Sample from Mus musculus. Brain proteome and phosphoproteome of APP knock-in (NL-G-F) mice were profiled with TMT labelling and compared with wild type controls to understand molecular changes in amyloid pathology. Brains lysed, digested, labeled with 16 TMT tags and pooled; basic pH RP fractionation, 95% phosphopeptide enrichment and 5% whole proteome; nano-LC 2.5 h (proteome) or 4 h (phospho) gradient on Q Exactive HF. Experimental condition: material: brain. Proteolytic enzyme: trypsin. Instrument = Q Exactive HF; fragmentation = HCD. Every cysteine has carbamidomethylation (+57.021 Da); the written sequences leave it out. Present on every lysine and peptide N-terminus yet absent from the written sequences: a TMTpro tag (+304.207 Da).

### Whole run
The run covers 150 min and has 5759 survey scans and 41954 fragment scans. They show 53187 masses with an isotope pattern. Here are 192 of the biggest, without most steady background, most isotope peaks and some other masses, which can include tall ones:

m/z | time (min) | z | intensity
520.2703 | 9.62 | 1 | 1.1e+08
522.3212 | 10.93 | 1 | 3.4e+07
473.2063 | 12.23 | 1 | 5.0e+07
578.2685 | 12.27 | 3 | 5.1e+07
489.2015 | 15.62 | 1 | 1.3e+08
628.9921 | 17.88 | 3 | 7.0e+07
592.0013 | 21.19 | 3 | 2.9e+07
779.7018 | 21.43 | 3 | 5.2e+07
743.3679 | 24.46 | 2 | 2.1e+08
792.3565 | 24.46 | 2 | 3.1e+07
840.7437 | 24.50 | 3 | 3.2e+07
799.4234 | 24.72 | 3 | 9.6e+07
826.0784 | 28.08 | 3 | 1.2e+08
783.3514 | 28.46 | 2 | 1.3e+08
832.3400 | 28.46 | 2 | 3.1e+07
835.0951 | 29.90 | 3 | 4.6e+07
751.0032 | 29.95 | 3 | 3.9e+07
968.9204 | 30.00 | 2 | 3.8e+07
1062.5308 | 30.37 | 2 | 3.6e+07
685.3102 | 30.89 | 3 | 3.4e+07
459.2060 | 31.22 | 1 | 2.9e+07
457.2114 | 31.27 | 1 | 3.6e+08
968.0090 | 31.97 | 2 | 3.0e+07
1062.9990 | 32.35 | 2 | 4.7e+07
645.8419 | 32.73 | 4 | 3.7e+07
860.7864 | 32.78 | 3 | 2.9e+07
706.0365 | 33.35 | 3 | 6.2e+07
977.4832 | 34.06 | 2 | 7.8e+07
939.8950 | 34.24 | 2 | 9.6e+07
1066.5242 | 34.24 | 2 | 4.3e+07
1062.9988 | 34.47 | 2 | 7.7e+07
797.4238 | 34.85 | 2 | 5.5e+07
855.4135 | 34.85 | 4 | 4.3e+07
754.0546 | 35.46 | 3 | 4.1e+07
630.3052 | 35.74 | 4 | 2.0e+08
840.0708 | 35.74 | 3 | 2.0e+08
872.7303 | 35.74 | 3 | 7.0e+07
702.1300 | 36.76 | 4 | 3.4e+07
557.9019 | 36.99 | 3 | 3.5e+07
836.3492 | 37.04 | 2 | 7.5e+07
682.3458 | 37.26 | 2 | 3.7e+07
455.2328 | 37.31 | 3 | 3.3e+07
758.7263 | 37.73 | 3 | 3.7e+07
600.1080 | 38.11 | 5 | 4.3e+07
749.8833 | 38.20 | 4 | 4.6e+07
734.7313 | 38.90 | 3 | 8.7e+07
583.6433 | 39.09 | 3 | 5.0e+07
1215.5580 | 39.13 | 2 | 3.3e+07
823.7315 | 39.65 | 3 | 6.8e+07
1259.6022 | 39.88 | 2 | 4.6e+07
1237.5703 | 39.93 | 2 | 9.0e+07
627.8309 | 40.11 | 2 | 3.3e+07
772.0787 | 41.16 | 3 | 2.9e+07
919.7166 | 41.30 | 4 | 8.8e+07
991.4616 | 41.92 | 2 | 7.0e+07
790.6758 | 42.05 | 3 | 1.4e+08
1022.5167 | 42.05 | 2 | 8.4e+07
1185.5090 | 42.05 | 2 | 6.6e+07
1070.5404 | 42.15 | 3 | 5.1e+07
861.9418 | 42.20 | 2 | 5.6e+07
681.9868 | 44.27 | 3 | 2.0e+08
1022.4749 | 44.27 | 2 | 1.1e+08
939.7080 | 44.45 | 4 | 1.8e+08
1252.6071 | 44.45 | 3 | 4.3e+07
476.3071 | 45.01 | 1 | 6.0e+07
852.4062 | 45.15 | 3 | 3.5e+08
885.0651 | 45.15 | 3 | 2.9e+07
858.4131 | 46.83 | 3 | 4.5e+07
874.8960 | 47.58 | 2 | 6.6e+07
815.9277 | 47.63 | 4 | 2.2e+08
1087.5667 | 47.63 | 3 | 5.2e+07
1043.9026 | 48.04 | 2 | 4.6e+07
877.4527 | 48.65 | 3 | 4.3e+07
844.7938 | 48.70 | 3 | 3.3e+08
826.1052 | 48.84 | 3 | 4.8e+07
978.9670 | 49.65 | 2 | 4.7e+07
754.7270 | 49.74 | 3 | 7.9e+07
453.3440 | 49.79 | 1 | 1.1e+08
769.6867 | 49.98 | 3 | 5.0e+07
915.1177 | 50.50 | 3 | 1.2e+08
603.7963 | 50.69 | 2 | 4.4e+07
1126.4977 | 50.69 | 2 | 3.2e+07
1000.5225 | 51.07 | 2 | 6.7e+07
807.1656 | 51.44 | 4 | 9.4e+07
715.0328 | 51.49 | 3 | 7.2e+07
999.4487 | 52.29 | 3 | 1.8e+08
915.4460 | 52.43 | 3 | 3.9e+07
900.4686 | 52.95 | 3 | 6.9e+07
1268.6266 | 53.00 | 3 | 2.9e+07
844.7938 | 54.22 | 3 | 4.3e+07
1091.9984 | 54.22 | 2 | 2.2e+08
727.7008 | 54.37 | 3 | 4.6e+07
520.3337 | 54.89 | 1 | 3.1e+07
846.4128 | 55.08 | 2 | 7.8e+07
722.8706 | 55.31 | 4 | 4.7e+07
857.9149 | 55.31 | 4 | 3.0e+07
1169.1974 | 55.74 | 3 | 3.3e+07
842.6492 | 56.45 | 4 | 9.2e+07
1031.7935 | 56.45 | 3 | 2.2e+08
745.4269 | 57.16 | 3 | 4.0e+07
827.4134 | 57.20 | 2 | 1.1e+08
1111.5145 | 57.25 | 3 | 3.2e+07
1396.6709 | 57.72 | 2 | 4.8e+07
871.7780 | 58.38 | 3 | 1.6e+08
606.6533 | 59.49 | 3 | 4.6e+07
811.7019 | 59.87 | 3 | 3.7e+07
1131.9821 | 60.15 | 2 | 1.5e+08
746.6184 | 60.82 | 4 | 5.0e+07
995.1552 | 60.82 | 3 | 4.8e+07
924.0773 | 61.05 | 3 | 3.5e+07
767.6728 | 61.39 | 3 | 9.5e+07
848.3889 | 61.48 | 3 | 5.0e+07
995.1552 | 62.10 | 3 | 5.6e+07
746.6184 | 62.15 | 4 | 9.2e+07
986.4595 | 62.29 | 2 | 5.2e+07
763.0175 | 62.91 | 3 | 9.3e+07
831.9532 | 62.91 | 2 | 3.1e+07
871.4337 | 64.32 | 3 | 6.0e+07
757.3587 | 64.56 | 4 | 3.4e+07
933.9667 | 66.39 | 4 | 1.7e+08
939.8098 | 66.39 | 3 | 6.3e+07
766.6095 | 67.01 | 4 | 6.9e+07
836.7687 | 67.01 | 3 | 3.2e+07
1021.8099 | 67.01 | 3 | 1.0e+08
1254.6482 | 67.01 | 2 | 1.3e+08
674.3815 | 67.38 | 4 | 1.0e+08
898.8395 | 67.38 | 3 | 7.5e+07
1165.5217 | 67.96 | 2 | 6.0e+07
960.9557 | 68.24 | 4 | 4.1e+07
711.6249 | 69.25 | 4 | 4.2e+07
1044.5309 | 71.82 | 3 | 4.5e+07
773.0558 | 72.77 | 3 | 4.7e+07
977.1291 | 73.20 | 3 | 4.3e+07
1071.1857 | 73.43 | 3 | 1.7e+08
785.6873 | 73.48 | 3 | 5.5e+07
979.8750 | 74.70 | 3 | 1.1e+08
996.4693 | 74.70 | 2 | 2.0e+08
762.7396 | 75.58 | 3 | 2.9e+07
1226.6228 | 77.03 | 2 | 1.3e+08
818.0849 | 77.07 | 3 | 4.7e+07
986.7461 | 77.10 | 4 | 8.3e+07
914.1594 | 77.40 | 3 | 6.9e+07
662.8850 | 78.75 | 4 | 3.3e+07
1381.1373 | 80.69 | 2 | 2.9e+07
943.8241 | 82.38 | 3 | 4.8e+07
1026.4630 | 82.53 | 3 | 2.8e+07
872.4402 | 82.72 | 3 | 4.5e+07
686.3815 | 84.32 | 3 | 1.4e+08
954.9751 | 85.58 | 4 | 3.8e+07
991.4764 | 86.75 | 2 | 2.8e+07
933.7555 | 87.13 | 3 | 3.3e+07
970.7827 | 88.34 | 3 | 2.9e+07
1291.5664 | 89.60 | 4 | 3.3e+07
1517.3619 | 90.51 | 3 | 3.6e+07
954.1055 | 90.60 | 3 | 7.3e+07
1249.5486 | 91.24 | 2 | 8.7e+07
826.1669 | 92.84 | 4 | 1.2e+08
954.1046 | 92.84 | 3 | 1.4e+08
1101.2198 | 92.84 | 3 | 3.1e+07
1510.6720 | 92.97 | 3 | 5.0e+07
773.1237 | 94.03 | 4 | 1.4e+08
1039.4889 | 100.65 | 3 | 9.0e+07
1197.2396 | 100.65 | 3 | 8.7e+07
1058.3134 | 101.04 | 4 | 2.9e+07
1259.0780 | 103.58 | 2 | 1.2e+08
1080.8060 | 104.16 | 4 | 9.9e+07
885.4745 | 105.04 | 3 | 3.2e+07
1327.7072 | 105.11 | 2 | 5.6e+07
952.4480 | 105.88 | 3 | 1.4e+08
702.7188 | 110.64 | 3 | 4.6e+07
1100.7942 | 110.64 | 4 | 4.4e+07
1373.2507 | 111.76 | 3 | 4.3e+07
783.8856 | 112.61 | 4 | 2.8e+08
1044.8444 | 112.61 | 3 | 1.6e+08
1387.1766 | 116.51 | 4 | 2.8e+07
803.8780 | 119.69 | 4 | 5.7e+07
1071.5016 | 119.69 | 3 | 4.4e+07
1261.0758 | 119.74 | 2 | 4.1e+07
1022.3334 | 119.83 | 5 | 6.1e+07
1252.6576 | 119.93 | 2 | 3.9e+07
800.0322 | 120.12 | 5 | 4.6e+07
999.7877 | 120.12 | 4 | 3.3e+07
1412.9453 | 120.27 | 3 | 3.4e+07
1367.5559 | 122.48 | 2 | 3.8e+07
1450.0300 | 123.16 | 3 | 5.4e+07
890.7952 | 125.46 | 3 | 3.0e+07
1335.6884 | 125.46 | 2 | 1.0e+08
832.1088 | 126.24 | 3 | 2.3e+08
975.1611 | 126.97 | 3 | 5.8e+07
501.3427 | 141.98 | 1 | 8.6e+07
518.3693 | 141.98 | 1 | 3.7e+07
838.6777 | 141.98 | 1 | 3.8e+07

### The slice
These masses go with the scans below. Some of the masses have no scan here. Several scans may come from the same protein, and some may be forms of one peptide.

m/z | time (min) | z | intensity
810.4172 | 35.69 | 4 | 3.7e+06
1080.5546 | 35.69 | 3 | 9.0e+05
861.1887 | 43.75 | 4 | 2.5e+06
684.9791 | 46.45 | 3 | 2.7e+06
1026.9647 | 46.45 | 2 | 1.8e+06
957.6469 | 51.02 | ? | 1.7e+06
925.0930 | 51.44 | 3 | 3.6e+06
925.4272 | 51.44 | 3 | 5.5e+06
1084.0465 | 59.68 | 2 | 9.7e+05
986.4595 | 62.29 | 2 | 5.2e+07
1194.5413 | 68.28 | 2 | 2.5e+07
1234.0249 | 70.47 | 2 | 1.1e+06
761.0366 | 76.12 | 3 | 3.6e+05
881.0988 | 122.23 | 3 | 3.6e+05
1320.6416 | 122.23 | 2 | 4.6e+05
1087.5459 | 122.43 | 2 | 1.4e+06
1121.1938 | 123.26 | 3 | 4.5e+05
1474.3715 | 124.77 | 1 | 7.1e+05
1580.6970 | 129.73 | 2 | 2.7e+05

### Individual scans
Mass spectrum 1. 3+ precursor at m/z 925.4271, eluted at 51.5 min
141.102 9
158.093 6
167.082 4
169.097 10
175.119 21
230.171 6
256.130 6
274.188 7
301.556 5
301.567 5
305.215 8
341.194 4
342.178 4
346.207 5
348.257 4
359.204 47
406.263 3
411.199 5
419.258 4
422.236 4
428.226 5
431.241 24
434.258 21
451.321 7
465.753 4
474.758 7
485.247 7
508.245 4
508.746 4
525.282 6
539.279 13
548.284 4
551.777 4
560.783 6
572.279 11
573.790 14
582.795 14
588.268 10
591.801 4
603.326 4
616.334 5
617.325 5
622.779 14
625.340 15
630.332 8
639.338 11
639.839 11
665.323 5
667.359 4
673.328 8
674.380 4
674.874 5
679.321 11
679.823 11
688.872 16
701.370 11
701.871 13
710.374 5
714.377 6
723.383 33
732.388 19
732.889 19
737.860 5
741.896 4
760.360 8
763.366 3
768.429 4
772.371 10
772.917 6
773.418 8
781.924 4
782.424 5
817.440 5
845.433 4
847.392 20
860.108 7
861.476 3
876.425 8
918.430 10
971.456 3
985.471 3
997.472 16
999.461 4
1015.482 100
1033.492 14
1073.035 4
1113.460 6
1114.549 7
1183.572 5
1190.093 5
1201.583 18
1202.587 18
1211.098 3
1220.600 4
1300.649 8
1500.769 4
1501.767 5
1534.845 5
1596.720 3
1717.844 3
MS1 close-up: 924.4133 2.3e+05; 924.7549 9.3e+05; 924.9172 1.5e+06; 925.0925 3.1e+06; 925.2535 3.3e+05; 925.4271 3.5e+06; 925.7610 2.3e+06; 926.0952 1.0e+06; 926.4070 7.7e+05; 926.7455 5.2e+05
Peptide: ETRTS[Phospho]SESIVSVPASSTSGS[Phospho]PSR via the M+1 peak (0.65); or ETRT[Phospho]SSESIVSVPASSTSGS[Phospho]PSR via the M+1 peak (0.25); or ETRTSS[Phospho]ESIVSVPASSTSGS[Phospho]PSR via the M+1 peak (0.05)
Same sequence; the site is what is uncertain.
Source protein: Actin-binding LIM protein 2 (Ablim2, Q8BL65)
Matched peaks, assuming the first:
internal PA-CO: 141.102
y1-NH3: 158.093
internal PA: 169.097
y1: 175.119
internal PAS: 256.130
whole tag: 305.215
y3-H2O: 341.194
y3-NH3: 342.178
b3 2+: 346.207
y3: 359.204
a1: 406.263
y4-H3PO4: 428.226
b5-H3PO4 2+: 431.241
b1: 434.258
b6-H3PO4 2+: 474.758
y5-H3PO4: 485.247
y11-H3PO4 2+: 508.245
y11-H3PO4 2+ iso1: 508.746
b7-H3PO4 2+: 539.279
y6-H3PO4: 572.279
b8-H3PO4 2+: 582.795
b7 2+: 588.268
b8-H2O 2+: 622.779
b9-H3PO4 2+: 639.338
b9-H3PO4 2+ iso1: 639.839
y7-H3PO4: 673.328
b3-NH3: 674.380
b9-H2O 2+: 679.321
b9-H2O 2+ iso1: 679.823
b10-H3PO4 2+: 688.872
b11-H3PO4 2+: 732.388
b11-H3PO4 2+ iso1: 732.889
b10 2+: 737.860
y8-H3PO4: 760.360
b11-H2O 2+: 772.371
b12-H3PO4 2+: 781.924
b12-H3PO4 2+ iso1: 782.424
y9-H3PO4: 847.392
b5-H3PO4: 861.476
y10-H3PO4: 918.430
y11-H3PO4: 1015.482
y11: 1113.460
y12-H3PO4: 1114.549
y13-H3PO4: 1201.583
y13-H3PO4 iso1: 1202.587
y14-H3PO4: 1300.649
y16-H3PO4: 1500.769
y16-H3PO4 iso1: 1501.767

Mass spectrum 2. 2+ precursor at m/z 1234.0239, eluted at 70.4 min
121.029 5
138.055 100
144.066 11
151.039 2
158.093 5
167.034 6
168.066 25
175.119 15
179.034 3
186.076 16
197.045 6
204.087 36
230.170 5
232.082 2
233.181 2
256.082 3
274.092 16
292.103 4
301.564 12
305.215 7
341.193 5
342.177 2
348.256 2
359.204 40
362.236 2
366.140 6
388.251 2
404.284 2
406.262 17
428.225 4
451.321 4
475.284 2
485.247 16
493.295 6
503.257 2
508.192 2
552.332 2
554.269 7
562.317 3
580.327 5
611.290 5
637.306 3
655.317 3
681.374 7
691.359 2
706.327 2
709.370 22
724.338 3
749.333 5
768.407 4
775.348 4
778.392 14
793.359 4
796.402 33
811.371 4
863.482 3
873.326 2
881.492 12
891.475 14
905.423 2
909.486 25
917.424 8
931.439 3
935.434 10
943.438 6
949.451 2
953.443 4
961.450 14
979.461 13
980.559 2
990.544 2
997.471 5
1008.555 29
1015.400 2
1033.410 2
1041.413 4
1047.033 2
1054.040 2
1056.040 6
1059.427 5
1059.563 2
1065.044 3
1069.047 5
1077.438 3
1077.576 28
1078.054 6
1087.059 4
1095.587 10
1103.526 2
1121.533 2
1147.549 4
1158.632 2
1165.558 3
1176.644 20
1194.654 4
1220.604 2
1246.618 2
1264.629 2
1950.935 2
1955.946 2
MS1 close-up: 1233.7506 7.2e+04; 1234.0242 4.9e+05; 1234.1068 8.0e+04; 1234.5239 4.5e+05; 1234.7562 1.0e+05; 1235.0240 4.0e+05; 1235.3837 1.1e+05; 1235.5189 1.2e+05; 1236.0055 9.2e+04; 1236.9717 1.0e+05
Peptide: TSSESIVSVPAS[Phospho]S[Phospho]TSGS[Phospho]PSR (0.50); or TSSESIVSVPASS[Phospho]T[Phospho]SGS[Phospho]PSR (0.25); or TSSESIVSVPAS[Phospho]ST[Phospho]SGS[Phospho]PSR (0.25)
Same sequence; the site is what is uncertain.
Source protein: Actin-binding LIM protein 2 (Ablim2, Q8BL65)
Matched peaks, assuming the first:
y1-NH3: 158.093
y1: 175.119
whole tag: 305.215
y3-H2O: 341.193
y3-NH3: 342.177
y3: 359.204
b1: 406.262
y4-H3PO4: 428.225
b2-H2O: 475.284
y5-H3PO4: 485.247
b2: 493.295
y4-H2O: 508.192
a3: 552.332
b3-H2O: 562.317
b3: 580.327
a4: 681.374
b4-H2O: 691.359
b4: 709.370
a5: 768.407
b5-H2O: 778.392
b5: 796.402
a6: 881.492
b6-H2O: 891.475
b6: 909.486
a7: 980.559
b7-H2O: 990.544
b7: 1008.555
b8-H2O: 1077.576
b8: 1095.587
b9-H2O: 1176.644
b9: 1194.654

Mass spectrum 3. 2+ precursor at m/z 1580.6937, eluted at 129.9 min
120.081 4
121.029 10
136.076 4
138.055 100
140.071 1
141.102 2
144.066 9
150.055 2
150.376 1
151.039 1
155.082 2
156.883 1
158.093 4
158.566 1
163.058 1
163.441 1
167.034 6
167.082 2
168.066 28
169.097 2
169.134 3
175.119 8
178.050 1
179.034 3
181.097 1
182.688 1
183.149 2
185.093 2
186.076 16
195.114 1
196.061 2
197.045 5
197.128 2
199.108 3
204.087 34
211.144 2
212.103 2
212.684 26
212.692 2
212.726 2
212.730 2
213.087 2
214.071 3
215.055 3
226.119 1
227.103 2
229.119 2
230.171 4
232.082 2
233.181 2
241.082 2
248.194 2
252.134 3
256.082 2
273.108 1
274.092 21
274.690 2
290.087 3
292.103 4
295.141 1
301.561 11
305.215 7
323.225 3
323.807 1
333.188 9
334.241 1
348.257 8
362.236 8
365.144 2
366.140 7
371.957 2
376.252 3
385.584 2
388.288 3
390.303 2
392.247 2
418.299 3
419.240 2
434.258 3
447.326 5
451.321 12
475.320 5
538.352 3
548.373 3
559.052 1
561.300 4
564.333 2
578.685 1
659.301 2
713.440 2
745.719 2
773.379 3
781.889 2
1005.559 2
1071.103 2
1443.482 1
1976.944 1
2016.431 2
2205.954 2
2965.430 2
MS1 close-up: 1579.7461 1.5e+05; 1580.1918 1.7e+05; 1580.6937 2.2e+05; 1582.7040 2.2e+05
Peptide: GLPSNNS[Phospho]LDFLDEEY[Phospho]EVPDLDGTR via the M+1 peak (0.25); or GLPS[Phospho]NNSLDFLDEEY[Phospho]EVPDLDGTR via the M+1 peak (0.20); or GLPS[Phospho]NNS[Phospho]LDFLDEEYEVPDLDGTR via the M+1 peak (0.15)
Same sequence; the site is what is uncertain.
Source protein: cGMP-dependent 3',5'-cyclic phosphodiesterase (Pde2a, Q922S4), if the peptide is right
Matched peaks, assuming the first:
imm. F: 120.081
imm. Y: 136.076
y1-NH3: 158.093
y1: 175.119
whole tag: 305.215
y3: 333.188
a1: 334.241
b1: 362.236
a2: 447.326
b2: 475.320
y5: 561.300
y6-NH3: 659.301
y7: 773.379

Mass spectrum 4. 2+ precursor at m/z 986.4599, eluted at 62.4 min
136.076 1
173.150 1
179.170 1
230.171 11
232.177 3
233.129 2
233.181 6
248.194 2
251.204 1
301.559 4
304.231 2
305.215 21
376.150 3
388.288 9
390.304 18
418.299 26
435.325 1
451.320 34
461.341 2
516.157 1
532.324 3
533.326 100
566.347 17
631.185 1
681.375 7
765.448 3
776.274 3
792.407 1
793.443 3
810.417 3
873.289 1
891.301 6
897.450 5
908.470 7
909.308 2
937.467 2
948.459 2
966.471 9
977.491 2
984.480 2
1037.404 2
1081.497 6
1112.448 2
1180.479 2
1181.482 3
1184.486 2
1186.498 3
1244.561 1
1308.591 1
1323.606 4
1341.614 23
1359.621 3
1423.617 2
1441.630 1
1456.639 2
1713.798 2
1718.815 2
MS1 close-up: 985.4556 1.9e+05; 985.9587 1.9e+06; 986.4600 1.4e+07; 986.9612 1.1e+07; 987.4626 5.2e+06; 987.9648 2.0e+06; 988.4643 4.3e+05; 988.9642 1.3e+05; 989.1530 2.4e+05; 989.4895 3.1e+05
Peptide: LDPYDS[Phospho]SEDDK (0.98)
Source protein: Septin-4 (Septin4, P28661)
Matched peaks:
imm. Y: 136.076
whole tag: 305.215
internal DPY: 376.150
a1: 390.304
b1: 418.299
y1: 451.320
b2: 533.326
y2: 566.347
y3: 681.375
a4: 765.448
y4-H2O: 792.407
b4: 793.443
y4: 810.417
y5: 897.450
b5: 908.470
precursor-H3PO4 2+: 937.467
y6-H3PO4: 966.471
b6-H3PO4: 977.491
y7-H3PO4: 1081.497
y8-H3PO4: 1244.561
b9-H3PO4: 1308.591
y9-H3PO4: 1341.614
b10-H3PO4: 1423.617
y10-H3PO4: 1456.639

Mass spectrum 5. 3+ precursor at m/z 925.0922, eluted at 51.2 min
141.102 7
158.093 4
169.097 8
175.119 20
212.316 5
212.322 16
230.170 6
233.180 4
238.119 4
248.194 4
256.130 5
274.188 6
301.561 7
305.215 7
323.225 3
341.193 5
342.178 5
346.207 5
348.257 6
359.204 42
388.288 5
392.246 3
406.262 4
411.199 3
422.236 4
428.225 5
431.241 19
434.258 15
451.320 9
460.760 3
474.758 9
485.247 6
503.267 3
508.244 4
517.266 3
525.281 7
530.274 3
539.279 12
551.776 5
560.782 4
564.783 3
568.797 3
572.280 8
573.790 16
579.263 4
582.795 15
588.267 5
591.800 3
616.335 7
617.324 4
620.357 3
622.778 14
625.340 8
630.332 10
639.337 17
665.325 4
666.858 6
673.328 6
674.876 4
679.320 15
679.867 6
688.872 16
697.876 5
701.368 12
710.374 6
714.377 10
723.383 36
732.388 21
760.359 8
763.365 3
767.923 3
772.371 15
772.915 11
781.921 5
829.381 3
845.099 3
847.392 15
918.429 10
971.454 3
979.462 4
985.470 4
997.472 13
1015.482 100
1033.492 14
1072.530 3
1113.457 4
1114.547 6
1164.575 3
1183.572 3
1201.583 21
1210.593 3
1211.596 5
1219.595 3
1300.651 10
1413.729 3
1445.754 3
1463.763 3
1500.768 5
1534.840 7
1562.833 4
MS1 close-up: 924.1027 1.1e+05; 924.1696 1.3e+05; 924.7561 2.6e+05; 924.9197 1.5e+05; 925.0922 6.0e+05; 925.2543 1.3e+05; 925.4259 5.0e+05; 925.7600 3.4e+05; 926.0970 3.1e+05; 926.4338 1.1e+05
Peptide: ETRTS[Phospho]SESIVSVPASSTSGS[Phospho]PSR (0.65); or ETRT[Phospho]SSESIVSVPASSTSGS[Phospho]PSR (0.25)
Same sequence; the site is what is uncertain.
Source protein: Actin-binding LIM protein 2 (Ablim2, Q8BL65)
Matched peaks, assuming the first:
internal PA-CO: 141.102
y1-NH3: 158.093
internal PA: 169.097
y1: 175.119
internal PAS-H2O: 238.119
internal PAS: 256.130
whole tag: 305.215
y3-H2O: 341.193
y3-NH3: 342.178
b3 2+: 346.207
y3: 359.204
a1: 406.262
y4-H3PO4: 428.225
b5-H3PO4 2+: 431.241
b1: 434.258
b6-H3PO4 2+: 474.758
y5-H3PO4: 485.247
y11-H3PO4 2+: 508.244
b7-H3PO4 2+: 539.279
y6-H3PO4: 572.280
b7-H2O 2+: 579.263
b8-H3PO4 2+: 582.795
b7 2+: 588.267
b8-H2O 2+: 622.778
b9-H3PO4 2+: 639.337
y7-H3PO4: 673.328
b9-H2O 2+: 679.320
b10-H3PO4 2+: 688.872
b11-H3PO4 2+: 732.388
y8-H3PO4: 760.359
b11-H2O 2+: 772.371
b12-H3PO4 2+: 781.921
y9-H3PO4: 847.392
y10-H3PO4: 918.429
y11-H3PO4: 1015.482
y11: 1113.457
y12-H3PO4: 1114.547
b8-H3PO4: 1164.575
y13-H3PO4: 1201.583
y14-H3PO4: 1300.651
y15-H3PO4: 1413.729
b11-H3PO4: 1463.763
y16-H3PO4: 1500.768
b12-H3PO4: 1562.833

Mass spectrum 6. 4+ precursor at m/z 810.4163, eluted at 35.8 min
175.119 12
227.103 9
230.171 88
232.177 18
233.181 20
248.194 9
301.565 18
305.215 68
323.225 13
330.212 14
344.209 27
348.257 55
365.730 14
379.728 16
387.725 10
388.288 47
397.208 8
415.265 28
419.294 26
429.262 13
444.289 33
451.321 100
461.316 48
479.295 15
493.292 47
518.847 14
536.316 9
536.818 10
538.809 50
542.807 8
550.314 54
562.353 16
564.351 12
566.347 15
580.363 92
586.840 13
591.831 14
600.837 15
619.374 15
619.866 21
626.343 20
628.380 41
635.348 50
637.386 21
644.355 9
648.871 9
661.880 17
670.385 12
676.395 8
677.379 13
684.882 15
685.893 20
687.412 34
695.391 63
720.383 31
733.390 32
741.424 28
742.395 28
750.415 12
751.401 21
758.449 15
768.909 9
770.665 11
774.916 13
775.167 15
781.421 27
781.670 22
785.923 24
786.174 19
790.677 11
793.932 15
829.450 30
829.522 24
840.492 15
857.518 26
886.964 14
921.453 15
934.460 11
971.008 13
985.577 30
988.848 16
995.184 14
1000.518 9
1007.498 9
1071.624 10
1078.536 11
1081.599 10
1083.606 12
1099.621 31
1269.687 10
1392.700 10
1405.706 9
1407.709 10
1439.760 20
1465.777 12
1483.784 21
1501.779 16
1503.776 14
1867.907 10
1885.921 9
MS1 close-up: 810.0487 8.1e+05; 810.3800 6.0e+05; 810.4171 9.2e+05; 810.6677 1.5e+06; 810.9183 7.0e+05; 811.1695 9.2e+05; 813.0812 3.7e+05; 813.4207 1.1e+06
Peptide: RPEAVQNTS[Phospho]VDASEDQKDEK (0.90); or RPEAVQNT[Phospho]SVDASEDQKDEK (0.10)
Same sequence; the site is what is uncertain.
Source protein: cGMP-dependent 3',5'-cyclic phosphodiesterase (Pde2a, Q922S4)
Matched peaks, assuming the first:
internal PE: 227.103
whole tag: 305.215
b3 2+: 344.209
b4 2+: 379.728
internal PEAV: 397.208
b5 2+: 429.262
y1: 451.321
b1: 461.316
b6 2+: 493.292
b7 2+: 550.314
y2-H2O: 562.353
y4 2+: 564.351
y2: 580.363
b8-H2O 2+: 591.831
b8 2+: 600.837
y5-H2O 2+: 619.374
y5-NH3 2+: 619.866
y5 2+: 628.380
b9-H3PO4 2+: 635.348
b3-NH3: 670.385
internal DQK: 676.395
y3-H2O: 677.379
b10-H3PO4 2+: 684.882
y6 2+: 685.893
b3: 687.412
y3: 695.391
b4-NH3: 741.424
b11-H3PO4 2+: 742.395
y7 2+: 750.415
b4: 758.449
precursor-H3PO4 4+: 785.923
precursor-H3PO4 4+ iso1: 786.174
y8 2+: 793.932
y9 2+: 829.450
a5: 829.522
b5-NH3: 840.492
b5: 857.518
y10 2+: 886.964
y12-H3PO4 2+: 971.008
b6: 985.577
b16-H3PO4 2+: 1007.498
a7: 1071.624
b7-H2O: 1081.599
b7: 1099.621
b9-H3PO4: 1269.687
b11-H3PO4: 1483.784
b15-H3PO4: 1885.921

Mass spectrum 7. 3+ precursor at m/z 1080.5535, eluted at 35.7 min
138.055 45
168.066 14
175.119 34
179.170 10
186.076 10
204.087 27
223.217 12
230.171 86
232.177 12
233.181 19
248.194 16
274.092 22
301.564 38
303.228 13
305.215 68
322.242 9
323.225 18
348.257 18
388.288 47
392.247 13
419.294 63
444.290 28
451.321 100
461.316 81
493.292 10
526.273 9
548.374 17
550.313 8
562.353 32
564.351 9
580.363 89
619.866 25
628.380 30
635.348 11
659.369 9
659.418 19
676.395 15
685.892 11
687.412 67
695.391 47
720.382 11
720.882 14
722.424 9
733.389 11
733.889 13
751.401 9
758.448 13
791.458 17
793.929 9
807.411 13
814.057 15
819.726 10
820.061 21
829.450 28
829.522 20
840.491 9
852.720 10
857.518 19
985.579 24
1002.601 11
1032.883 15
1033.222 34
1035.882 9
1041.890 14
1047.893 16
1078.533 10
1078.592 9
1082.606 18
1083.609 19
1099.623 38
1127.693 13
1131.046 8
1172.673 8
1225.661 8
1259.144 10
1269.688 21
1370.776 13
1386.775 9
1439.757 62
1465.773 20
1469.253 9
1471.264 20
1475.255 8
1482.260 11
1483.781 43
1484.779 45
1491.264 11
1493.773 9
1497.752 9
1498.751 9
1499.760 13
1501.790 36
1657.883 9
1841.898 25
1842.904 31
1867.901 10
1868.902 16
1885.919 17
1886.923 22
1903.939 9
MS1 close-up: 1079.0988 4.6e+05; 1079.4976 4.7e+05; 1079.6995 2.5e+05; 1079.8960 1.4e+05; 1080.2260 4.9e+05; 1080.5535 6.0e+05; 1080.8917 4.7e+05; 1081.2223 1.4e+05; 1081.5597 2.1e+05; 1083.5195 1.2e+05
Peptide: RPEAVQNTS[Phospho]VDASEDQKDEK via the M+1 peak (0.75); or RPEAVQNTSVDAS[Phospho]EDQKDEK via the M+1 peak (0.15); or RPEAVQNT[Phospho]SVDASEDQKDEK via the M+1 peak (0.10)
Same sequence; the site is what is uncertain.
Source protein: cGMP-dependent 3',5'-cyclic phosphodiesterase (Pde2a, Q922S4)
Matched peaks, assuming the first:
whole tag: 305.215
y1: 451.321
b1: 461.316
b6 2+: 493.292
b7 2+: 550.313
y2-H2O: 562.353
y4 2+: 564.351
y2: 580.363
y5-NH3 2+: 619.866
y5 2+: 628.380
b9-H3PO4 2+: 635.348
a3: 659.418
internal DQK: 676.395
y6 2+: 685.892
b3: 687.412
y3: 695.391
b4: 758.448
y8 2+: 793.929
y9 2+: 829.450
a5: 829.522
b5-NH3: 840.491
b5: 857.518
b6: 985.579
b7: 1099.623
y4: 1127.693
b9-H3PO4: 1269.688
y6: 1370.776
b11-H3PO4: 1483.781
b11-H3PO4 iso1: 1484.779
y9: 1657.883
b15-H3PO4: 1885.919
b15-H3PO4 iso1: 1886.923

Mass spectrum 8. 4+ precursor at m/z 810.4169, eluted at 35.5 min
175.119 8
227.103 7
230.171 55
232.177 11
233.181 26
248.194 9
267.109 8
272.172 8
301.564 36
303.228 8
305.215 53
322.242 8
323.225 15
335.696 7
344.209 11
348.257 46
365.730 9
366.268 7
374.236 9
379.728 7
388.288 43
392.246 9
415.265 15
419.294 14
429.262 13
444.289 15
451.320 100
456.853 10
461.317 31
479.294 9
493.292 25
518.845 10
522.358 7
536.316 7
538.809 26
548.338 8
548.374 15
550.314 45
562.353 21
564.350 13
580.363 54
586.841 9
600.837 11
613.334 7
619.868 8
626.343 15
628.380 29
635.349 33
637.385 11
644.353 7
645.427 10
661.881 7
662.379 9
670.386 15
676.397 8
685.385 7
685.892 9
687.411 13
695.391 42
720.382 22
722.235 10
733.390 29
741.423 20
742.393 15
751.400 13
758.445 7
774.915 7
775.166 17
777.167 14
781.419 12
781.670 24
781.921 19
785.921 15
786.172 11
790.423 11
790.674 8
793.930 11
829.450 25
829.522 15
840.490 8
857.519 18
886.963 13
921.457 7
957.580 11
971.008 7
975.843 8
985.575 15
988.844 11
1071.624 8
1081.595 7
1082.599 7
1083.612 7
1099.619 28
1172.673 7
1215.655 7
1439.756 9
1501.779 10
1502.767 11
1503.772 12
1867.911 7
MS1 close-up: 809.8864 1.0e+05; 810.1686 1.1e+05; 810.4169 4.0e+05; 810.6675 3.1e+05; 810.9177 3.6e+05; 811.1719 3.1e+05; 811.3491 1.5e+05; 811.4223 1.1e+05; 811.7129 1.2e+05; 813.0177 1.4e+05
The same precursor as scan 6 and at about the same time. The peaks in common include that scan's y2, y3, y4 2+, y5 2+, y6 2+, y8 2+, y9 2+ and y10 2+.
Peptide: RPEAVQNTS[Phospho]VDASEDQKDEK (0.98)
Source protein: cGMP-dependent 3',5'-cyclic phosphodiesterase (Pde2a, Q922S4)
Matched peaks:
internal PE: 227.103
whole tag: 305.215
b3-NH3 2+: 335.696
b3 2+: 344.209
b4 2+: 379.728
b5 2+: 429.262
y1: 451.320
b1: 461.317
b6 2+: 493.292
internal KD: 548.338
b7 2+: 550.314
y2-H2O: 562.353
y4 2+: 564.350
y2: 580.363
b8 2+: 600.837
y5-NH3 2+: 619.868
y5 2+: 628.380
b9-H3PO4 2+: 635.349
b3-NH3: 670.386
internal DQK: 676.397
y6 2+: 685.892
b3: 687.411
y3: 695.391
b4-NH3: 741.423
b11-H3PO4 2+: 742.393
b4: 758.445
precursor-H3PO4 4+: 785.921
precursor-H3PO4 4+ iso1: 786.172
y8 2+: 793.930
y9 2+: 829.450
a5: 829.522
b5-NH3: 840.490
b5: 857.519
y10 2+: 886.963
a6: 957.580
y12-H3PO4 2+: 971.008
b6: 985.575
a7: 1071.624
b7-NH3: 1082.599
b7-NH3 iso1: 1083.612
b7: 1099.619

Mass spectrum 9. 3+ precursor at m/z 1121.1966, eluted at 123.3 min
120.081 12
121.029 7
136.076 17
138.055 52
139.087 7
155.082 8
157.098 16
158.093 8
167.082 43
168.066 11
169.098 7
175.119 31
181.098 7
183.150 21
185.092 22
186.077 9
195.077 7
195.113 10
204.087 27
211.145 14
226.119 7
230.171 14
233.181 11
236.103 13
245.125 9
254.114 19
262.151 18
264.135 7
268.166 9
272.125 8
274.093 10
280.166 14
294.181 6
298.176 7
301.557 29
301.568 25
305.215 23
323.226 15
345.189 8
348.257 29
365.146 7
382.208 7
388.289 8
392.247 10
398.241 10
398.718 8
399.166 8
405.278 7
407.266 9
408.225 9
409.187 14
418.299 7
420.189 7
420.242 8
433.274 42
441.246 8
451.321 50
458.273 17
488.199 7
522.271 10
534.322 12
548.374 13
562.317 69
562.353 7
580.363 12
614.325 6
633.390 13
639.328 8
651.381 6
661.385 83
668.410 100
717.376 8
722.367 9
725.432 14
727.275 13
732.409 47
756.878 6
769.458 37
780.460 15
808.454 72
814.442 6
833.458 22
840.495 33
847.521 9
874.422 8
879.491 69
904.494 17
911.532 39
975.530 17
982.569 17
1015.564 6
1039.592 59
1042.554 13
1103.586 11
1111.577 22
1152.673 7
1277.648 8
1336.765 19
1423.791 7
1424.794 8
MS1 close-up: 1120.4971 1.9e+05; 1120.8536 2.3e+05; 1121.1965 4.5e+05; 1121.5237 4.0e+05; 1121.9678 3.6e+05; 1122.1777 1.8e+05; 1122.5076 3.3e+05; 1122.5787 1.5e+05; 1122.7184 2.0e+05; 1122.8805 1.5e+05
Peptide: QEVFAYS[Phospho]PS[Phospho]PSSESPSLGAAATPIIM[Oxidation]SR via the M+1 peak (0.40); or QEVFAYS[Phospho]PSPSSES[Phospho]PSLGAAATPIIM[Oxidation]SR via the M+1 peak (0.20); or QEVFAYS[Phospho]PSPSSESPS[Phospho]LGAAATPIIM[Oxidation]SR via the M+1 peak (0.10); or QEVFAYS[Phospho]PSPSS[Phospho]ESPSLGAAATPIIM[Oxidation]SR via the M+1 peak (0.05)
Same sequence; the site is what is uncertain.
Source protein: Rap1 GTPase-activating protein 2 (Rap1gap2, Q5SVL6), if the peptide is right
Matched peaks, assuming the first:
imm. F: 120.081
imm. Y: 136.076
y1-NH3: 158.093
y1: 175.119
y2-NH3: 245.125
internal PSS-H2O: 254.114
y2: 262.151
internal PSS: 272.125
internal PSL-H2O: 280.166
internal PSL: 298.176
whole tag: 305.215
y3-CH4SO: 345.189
a1: 405.278
y7-H2O 2+: 408.225
y3: 409.187
b1: 433.274
y4-CH4SO: 458.273
internal PSSES: 488.199
y4: 522.271
a2: 534.322
b2: 562.317
a3: 633.390
b3: 661.385
y6-CH4SO: 668.410
y6: 732.409
y7-CH4SO: 769.458
a4: 780.460
b4: 808.454
y7: 833.458
y8-CH4SO: 840.495
b5: 879.491
y8: 904.494
y9-CH4SO: 911.532
y9: 975.530
y10-CH4SO: 982.569
y11-CH4SO: 1039.592
b6: 1042.554
y11: 1103.586
b7-H3PO4: 1111.577
y12-CH4SO: 1152.673
y14-CH4SO: 1336.765
y15-CH4SO: 1423.791
y15-CH4SO iso1: 1424.794

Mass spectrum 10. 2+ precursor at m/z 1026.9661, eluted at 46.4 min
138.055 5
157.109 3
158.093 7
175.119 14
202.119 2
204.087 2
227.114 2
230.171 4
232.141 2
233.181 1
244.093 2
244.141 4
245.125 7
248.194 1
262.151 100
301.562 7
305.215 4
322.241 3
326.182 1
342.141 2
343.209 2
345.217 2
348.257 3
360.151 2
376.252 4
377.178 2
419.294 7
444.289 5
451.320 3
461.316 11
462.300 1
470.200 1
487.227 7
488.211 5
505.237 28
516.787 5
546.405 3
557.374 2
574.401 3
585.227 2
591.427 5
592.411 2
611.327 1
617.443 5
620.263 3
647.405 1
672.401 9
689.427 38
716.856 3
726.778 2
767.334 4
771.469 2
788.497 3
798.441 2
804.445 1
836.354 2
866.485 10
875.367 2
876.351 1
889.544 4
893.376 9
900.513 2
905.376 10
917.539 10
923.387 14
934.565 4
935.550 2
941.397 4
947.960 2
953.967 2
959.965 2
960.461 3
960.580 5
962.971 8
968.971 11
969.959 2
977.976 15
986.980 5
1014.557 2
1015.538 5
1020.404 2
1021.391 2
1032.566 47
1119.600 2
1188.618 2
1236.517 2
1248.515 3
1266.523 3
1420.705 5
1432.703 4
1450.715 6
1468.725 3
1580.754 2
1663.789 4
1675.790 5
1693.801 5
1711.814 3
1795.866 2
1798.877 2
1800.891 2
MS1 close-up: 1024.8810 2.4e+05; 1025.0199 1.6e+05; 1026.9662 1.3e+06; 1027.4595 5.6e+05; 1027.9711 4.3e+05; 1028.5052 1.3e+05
Peptide: RLDVEDSS[Phospho]FDQDSR (0.99)
Source protein: Actin-binding LIM protein 2 (Ablim2, Q8BL65)
Matched peaks:
y1-H2O: 157.109
y1-NH3: 158.093
y1: 175.119
internal DQ: 244.093
y2-H2O: 244.141
y2-NH3: 245.125
y2: 262.151
whole tag: 305.215
y3-NH3: 360.151
y3: 377.178
b1: 461.316
y4-H2O: 487.227
y4-NH3: 488.211
y4: 505.237
a2: 546.405
b2-NH3: 557.374
b2: 574.401
y5: 620.263
b3-NH3: 672.401
b3: 689.427
y6: 767.334
b4-NH3: 771.469
b4: 788.497
y7-H3PO4: 836.354
a5: 889.544
b5-NH3: 900.513
b5: 917.539
y8-H3PO4: 923.387
precursor-H3PO4 2+: 977.976
b6-H2O: 1014.557
b6-NH3: 1015.538
b6: 1032.566
b7: 1119.600
b8-H3PO4: 1188.618
y11-H3PO4: 1266.523
b10-H3PO4: 1450.715
b12-H3PO4: 1693.801

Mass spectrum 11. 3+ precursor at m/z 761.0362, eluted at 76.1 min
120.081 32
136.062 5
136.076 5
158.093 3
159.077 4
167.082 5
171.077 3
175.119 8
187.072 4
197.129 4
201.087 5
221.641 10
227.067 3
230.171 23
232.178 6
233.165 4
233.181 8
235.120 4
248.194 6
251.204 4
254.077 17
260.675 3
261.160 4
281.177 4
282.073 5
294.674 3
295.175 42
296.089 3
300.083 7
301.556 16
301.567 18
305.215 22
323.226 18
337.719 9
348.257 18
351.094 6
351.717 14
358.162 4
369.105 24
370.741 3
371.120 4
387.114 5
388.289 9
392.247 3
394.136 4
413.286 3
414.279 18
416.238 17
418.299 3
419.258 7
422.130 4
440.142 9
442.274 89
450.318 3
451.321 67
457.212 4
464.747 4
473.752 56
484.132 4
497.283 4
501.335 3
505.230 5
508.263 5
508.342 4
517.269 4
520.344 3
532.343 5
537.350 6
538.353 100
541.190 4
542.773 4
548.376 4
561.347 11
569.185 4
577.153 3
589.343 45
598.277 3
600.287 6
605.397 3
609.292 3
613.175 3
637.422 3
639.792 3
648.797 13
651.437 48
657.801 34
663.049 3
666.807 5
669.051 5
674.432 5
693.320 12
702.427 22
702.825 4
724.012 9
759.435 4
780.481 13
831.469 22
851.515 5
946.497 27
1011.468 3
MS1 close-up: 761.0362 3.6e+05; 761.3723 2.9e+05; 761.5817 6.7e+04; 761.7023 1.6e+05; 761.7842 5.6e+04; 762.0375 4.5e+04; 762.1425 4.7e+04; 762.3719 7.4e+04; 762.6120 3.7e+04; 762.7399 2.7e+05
Peptide: HFLEDS[Phospho]SDDAELSK (0.50); or HFLEDSS[Phospho]DDAELSK (0.50)
Same sequence; the site is what is uncertain.
Source protein: Septin-4 (Septin4, P28661)
Matched peaks, assuming the first:
imm. F: 120.081
internal DA-CO: 159.077
internal DA: 187.072
internal AE: 201.087
b1 2+: 221.641
internal FL-CO: 233.165
y2-H2O 2+: 260.675
internal FL: 261.160
b2 2+: 295.175
whole tag: 305.215
b3 2+: 351.717
internal LED: 358.162
a1: 414.279
b4 2+: 416.238
b1: 442.274
y1: 451.321
b5-H2O 2+: 464.747
b5 2+: 473.752
internal FLED: 505.230
b6-H3PO4 2+: 508.263
y2-H2O: 520.344
y2: 538.353
a2: 561.347
b2: 589.343
b8-H3PO4 2+: 609.292
y3: 651.437
b9-H3PO4 2+: 666.807
a3: 674.432
b3: 702.427
y4: 780.481
b4: 831.469
y5: 851.515
b5: 946.497

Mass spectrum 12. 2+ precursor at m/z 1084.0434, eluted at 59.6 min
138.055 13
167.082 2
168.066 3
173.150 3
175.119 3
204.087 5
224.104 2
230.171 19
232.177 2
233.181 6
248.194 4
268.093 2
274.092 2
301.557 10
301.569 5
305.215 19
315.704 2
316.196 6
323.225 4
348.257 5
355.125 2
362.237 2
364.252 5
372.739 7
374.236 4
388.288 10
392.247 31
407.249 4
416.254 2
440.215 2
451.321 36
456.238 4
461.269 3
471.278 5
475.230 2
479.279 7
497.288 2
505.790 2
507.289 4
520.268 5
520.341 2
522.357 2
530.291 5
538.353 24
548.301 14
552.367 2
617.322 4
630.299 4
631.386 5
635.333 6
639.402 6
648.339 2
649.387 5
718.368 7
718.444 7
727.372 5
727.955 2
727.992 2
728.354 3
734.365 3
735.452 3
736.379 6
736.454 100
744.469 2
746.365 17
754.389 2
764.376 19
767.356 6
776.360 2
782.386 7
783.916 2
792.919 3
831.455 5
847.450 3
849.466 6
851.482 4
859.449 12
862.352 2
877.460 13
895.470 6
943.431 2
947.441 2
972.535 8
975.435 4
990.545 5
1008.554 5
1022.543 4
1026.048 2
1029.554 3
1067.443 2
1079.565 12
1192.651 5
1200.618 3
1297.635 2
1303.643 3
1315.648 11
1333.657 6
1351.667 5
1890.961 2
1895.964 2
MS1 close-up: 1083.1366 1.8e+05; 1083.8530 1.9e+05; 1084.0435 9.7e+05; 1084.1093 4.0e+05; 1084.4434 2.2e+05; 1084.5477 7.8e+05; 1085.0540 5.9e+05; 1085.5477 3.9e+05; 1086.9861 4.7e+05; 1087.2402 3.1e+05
Peptide: SSS[Phospho]SEILGGNDPTSK (0.65); or SSSS[Phospho]EILGGNDPTSK (0.30)
Same sequence; the site is what is uncertain.
Source protein: X-linked retinitis pigmentosa GTPase regulator (Rpgr, Q9R0X5)
Matched peaks, assuming the first:
whole tag: 305.215
a1: 364.252
b1: 392.247
y1: 451.321
b2-H2O: 461.269
b2: 479.279
y2-H2O: 520.341
y2: 538.353
b3-H3PO4: 548.301
b4-H3PO4: 635.333
y3: 639.402
y4-H2O: 718.444
y4: 736.454
b5-H3PO4: 764.376
y5: 851.482
b5: 862.352
b6-H3PO4: 877.460
a6: 947.441
b6: 975.435
b7-H3PO4: 990.545
y7: 1022.543
y8: 1079.565
y9: 1192.651
b11-H3PO4: 1333.657

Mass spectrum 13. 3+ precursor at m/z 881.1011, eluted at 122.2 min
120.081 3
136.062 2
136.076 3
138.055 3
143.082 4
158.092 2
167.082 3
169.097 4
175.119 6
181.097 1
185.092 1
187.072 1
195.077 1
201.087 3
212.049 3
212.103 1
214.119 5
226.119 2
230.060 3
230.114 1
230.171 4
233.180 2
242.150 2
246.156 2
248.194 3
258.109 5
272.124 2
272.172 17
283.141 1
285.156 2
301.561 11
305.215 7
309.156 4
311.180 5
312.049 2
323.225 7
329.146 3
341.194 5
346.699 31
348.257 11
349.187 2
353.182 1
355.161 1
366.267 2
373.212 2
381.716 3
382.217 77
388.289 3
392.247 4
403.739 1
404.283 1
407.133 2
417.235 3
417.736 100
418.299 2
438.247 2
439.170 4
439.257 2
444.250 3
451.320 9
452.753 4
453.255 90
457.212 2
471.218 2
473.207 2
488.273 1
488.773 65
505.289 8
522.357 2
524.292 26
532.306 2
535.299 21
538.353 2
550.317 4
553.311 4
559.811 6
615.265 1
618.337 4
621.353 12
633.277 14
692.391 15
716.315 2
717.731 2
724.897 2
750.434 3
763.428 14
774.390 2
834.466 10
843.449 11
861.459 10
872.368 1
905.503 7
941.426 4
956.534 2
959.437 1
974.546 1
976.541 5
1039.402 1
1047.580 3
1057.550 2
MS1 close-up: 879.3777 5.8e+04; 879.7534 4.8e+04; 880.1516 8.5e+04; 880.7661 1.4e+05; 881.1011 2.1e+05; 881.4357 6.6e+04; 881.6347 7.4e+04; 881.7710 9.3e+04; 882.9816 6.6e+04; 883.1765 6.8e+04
Peptide: SSAAAAAAAAAEGALLPQT[Phospho]PPS[Phospho]PR via the M+1 peak (0.99)
Source protein: Ras-specific guanine nucleotide-releasing factor RalGPS2 (Ralgps2, Q9ERD6)
Matched peaks:
y1-NH3: 158.092
y1: 175.119
internal SAA-H2O: 212.103
internal AAA: 214.119
internal SAA: 230.114
internal GAL: 242.150
internal AEG: 258.109
internal AAE: 272.124
y2: 272.172
internal AAAA: 285.156
whole tag: 305.215
internal AAEG: 329.146
y3-H3PO4: 341.194
b1: 392.247
internal PQT[Phospho]: 407.133
y4-H3PO4: 438.247
y3: 439.170
y8-H3PO4 2+: 471.218
b3-H2O: 532.306
y5-H3PO4: 535.299
b3: 550.317
y5-H2O: 615.265
b4: 621.353
y5: 633.277
b5: 692.391
y6-H3PO4: 716.315
b6: 763.428
b7: 834.466
b8: 905.503
y8-H3PO4: 941.426
b9: 976.541
y8: 1039.402
b10: 1047.580

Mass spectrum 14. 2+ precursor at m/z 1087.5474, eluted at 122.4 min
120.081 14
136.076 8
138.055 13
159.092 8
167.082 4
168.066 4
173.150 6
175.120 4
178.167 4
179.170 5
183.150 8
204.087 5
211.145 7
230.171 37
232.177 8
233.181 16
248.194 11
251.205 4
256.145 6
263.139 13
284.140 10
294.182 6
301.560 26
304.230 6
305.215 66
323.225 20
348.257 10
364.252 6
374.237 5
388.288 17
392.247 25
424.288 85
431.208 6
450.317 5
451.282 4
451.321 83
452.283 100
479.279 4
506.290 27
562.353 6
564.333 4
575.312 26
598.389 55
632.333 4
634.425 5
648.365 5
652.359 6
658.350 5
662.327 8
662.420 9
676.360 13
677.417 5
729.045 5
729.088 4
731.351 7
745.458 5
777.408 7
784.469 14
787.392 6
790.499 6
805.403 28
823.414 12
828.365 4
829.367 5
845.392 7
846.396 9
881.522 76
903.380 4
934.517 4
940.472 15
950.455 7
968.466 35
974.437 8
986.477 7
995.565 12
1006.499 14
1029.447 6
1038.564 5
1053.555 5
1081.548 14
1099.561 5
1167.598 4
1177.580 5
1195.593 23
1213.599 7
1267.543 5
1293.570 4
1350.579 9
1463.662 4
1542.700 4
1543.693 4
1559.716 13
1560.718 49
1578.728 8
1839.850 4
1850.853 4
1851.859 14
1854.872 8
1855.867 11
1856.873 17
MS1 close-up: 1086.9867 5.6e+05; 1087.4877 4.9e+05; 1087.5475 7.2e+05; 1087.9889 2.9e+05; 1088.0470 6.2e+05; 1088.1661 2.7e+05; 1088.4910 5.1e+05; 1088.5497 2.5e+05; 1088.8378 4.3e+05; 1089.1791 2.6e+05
Peptide: SNS[Phospho]TEYLNPWFK (0.80); or SNST[Phospho]EYLNPWFK (0.20)
Same sequence; the site is what is uncertain.
Source protein: Isoform 8 of Disintegrin and metalloproteinase domain-containing protein 22 (Adam22, Q9R1V6-10) (or a close relative)
Matched peaks, assuming the first:
imm. F: 120.081
imm. Y: 136.076
imm. W: 159.092
whole tag: 305.215
a1: 364.252
b1: 392.247
internal PWF: 431.208
y1: 451.321
b2: 506.290
b3-H3PO4: 575.312
y2: 598.389
b4-H3PO4: 676.360
y3: 784.469
b5-H3PO4: 805.403
y4: 881.522
b5: 903.380
b6-H3PO4: 968.466
y5: 995.565
precursor-H3PO4 2+: 1038.564
b7-H3PO4: 1081.548
b8-H3PO4: 1195.593
b8: 1293.570

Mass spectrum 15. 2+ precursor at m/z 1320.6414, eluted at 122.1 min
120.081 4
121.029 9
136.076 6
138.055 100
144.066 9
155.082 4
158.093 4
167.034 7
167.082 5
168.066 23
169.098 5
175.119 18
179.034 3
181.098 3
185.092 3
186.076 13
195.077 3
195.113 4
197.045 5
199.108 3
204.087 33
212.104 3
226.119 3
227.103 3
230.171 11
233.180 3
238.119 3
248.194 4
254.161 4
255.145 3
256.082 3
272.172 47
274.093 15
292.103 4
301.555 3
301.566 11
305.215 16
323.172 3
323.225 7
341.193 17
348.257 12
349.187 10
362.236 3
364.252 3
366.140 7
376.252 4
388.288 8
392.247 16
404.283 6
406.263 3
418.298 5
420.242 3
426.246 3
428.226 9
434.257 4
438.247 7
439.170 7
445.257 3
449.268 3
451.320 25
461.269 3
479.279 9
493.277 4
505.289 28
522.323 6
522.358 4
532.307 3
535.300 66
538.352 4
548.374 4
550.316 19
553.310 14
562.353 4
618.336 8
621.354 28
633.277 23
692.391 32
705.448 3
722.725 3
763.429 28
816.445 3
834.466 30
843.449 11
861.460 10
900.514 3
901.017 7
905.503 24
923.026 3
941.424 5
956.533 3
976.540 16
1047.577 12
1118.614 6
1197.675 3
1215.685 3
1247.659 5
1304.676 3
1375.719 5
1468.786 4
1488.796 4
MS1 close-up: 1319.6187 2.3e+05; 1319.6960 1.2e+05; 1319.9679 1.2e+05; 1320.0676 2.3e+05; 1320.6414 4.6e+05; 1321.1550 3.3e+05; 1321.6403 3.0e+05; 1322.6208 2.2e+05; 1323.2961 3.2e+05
Peptide: SSAAAAAAAAAEGALLPQT[Phospho]PPS[Phospho]PR (0.99)
Source protein: Ras-specific guanine nucleotide-releasing factor RalGPS2 (Ralgps2, Q9ERD6)
Matched peaks:
y1-NH3: 158.093
y1: 175.119
internal PP: 195.113
internal PQ: 226.119
y2-H2O: 254.161
y2-NH3: 255.145
y2: 272.172
whole tag: 305.215
y3-H3PO4: 341.193
a1: 364.252
b1: 392.247
y4-H3PO4: 438.247
y3: 439.170
b2-H2O: 461.269
b2: 479.279
a3: 522.323
b3-H2O: 532.307
y5-H3PO4: 535.300
b3: 550.316
b4: 621.354
y5: 633.277
b5: 692.391
b6: 763.429
b7: 834.466
b8: 905.503
y8-H3PO4: 941.424
b9: 976.540
b10: 1047.577
b11: 1118.614
b12: 1247.659
b13: 1304.676
b14: 1375.719
b15: 1488.796

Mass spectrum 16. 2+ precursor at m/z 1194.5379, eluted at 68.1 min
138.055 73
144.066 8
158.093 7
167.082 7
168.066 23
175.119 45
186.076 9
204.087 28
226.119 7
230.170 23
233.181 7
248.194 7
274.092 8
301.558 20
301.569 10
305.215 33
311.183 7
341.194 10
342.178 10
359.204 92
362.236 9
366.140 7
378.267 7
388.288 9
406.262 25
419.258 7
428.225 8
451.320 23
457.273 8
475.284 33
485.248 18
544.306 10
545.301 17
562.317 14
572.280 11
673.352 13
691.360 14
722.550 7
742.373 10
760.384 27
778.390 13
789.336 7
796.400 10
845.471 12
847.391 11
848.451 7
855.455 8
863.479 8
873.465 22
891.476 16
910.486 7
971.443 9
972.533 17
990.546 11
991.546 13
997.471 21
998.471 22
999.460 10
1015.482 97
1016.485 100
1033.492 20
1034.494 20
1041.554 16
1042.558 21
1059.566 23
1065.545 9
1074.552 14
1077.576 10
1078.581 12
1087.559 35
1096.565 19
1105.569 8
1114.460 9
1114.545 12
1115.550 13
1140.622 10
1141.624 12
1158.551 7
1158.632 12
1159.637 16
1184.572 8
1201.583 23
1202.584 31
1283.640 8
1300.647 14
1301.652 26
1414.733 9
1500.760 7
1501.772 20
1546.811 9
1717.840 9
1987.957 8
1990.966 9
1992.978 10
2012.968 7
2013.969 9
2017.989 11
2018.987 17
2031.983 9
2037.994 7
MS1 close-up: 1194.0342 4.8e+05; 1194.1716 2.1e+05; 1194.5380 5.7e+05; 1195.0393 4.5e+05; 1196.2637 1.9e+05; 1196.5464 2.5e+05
Peptide: TS[Phospho]SESIVSVPASSTSGS[Phospho]PSR via the M+1 peak (0.60); or TSS[Phospho]ESIVSVPASSTSGS[Phospho]PSR via the M+1 peak (0.35)
Same sequence; the site is what is uncertain.
Source protein: Actin-binding LIM protein 2 (Ablim2, Q8BL65)
Matched peaks, assuming the first:
y1-NH3: 158.093
y1: 175.119
whole tag: 305.215
y3-H2O: 341.194
y3-NH3: 342.178
y3: 359.204
a1: 378.267
b1: 406.262
y4-H3PO4: 428.225
b2-H3PO4: 475.284
y5-H3PO4: 485.248
b3-H3PO4: 562.317
y6-H3PO4: 572.280
b4-H3PO4: 691.360
b5-H3PO4: 778.390
b4: 789.336
y9-H3PO4: 847.391
b6-H3PO4: 891.476
b6-H2O: 971.443
b7-H3PO4: 990.546
b7-H3PO4 iso1: 991.546
y11-H3PO4: 1015.482
y11-H3PO4 iso1: 1016.485
b8-H3PO4: 1077.576
b8-H3PO4 iso1: 1078.581
y12-H3PO4: 1114.545
y12-H3PO4 iso1: 1115.550
y13-H3PO4: 1201.583
y13-H3PO4 iso1: 1202.584
y14-H3PO4: 1300.647
y14-H3PO4 iso1: 1301.652
y16-H3PO4: 1500.760
y16-H3PO4 iso1: 1501.772

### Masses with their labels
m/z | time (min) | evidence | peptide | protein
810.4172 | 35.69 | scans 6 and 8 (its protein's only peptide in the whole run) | RPEAVQNTS[Phospho]VDASEDQKDEK | Pde2a (rests on one peptide)
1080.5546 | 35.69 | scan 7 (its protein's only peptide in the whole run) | RPEAVQNTS[Phospho]VDASEDQKDEK via the M+1 peak (site uncertain) | Pde2a (rests on one peptide)
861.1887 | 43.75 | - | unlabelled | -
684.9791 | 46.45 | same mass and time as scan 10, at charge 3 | RLDVEDSS[Phospho]FDQDSR | Ablim2
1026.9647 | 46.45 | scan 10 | RLDVEDSS[Phospho]FDQDSR | Ablim2
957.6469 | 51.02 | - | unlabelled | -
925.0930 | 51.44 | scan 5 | ETRTS[Phospho]SESIVSVPASSTSGS[Phospho]PSR (site uncertain) | Ablim2
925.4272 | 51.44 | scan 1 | ETRTS[Phospho]SESIVSVPASSTSGS[Phospho]PSR via the M+1 peak (site uncertain) | Ablim2
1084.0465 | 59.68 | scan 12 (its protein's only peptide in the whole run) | SSS[Phospho]SEILGGNDPTSK (site uncertain) | Rpgr (rests on one peptide)
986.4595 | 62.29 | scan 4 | LDPYDS[Phospho]SEDDK | Septin4
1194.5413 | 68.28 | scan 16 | TS[Phospho]SESIVSVPASSTSGS[Phospho]PSR via the M+1 peak (site uncertain) | Ablim2
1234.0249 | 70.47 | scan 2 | TSSESIVSVPAS[Phospho]S[Phospho]TSGS[Phospho]PSR (site uncertain) | Ablim2
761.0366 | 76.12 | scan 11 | HFLEDS[Phospho]SDDAELSK (site uncertain) | Septin4
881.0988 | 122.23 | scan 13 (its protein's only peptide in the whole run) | SSAAAAAAAAAEGALLPQT[Phospho]PPS[Phospho]PR via the M+1 peak | Ralgps2 (rests on one peptide)
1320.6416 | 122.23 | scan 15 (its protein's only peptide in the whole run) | SSAAAAAAAAAEGALLPQT[Phospho]PPS[Phospho]PR | Ralgps2 (rests on one peptide)
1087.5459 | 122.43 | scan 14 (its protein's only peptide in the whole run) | SNS[Phospho]TEYLNPWFK (site uncertain) | Adam22 (or a close relative) (rests on one peptide)
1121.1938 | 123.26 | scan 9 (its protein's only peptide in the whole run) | QEVFAYS[Phospho]PS[Phospho]PSSESPSLGAAATPIIM[Oxidation]SR via the M+1 peak (only a guess) | Rap1gap2, if the peptide is right (rests on one peptide)
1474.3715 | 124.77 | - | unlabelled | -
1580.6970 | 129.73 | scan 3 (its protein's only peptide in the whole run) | GLPSNNS[Phospho]LDFLDEEY[Phospho]EVPDLDGTR via the M+1 peak (only a guess) | Pde2a, if the peptide is right (rests on one peptide)

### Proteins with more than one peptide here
- Scans 1, 2, 5, 10 and 16: 3 peptides of Actin-binding LIM protein 2 (Ablim2, Q8BL65). These scans cover residues 275-297 and 446-459 of its 612 residues.
- Scans 4 and 11: 2 peptides of Septin-4 (Septin4, P28661). These scans cover residues 23-36 and 112-122 of its 478 residues.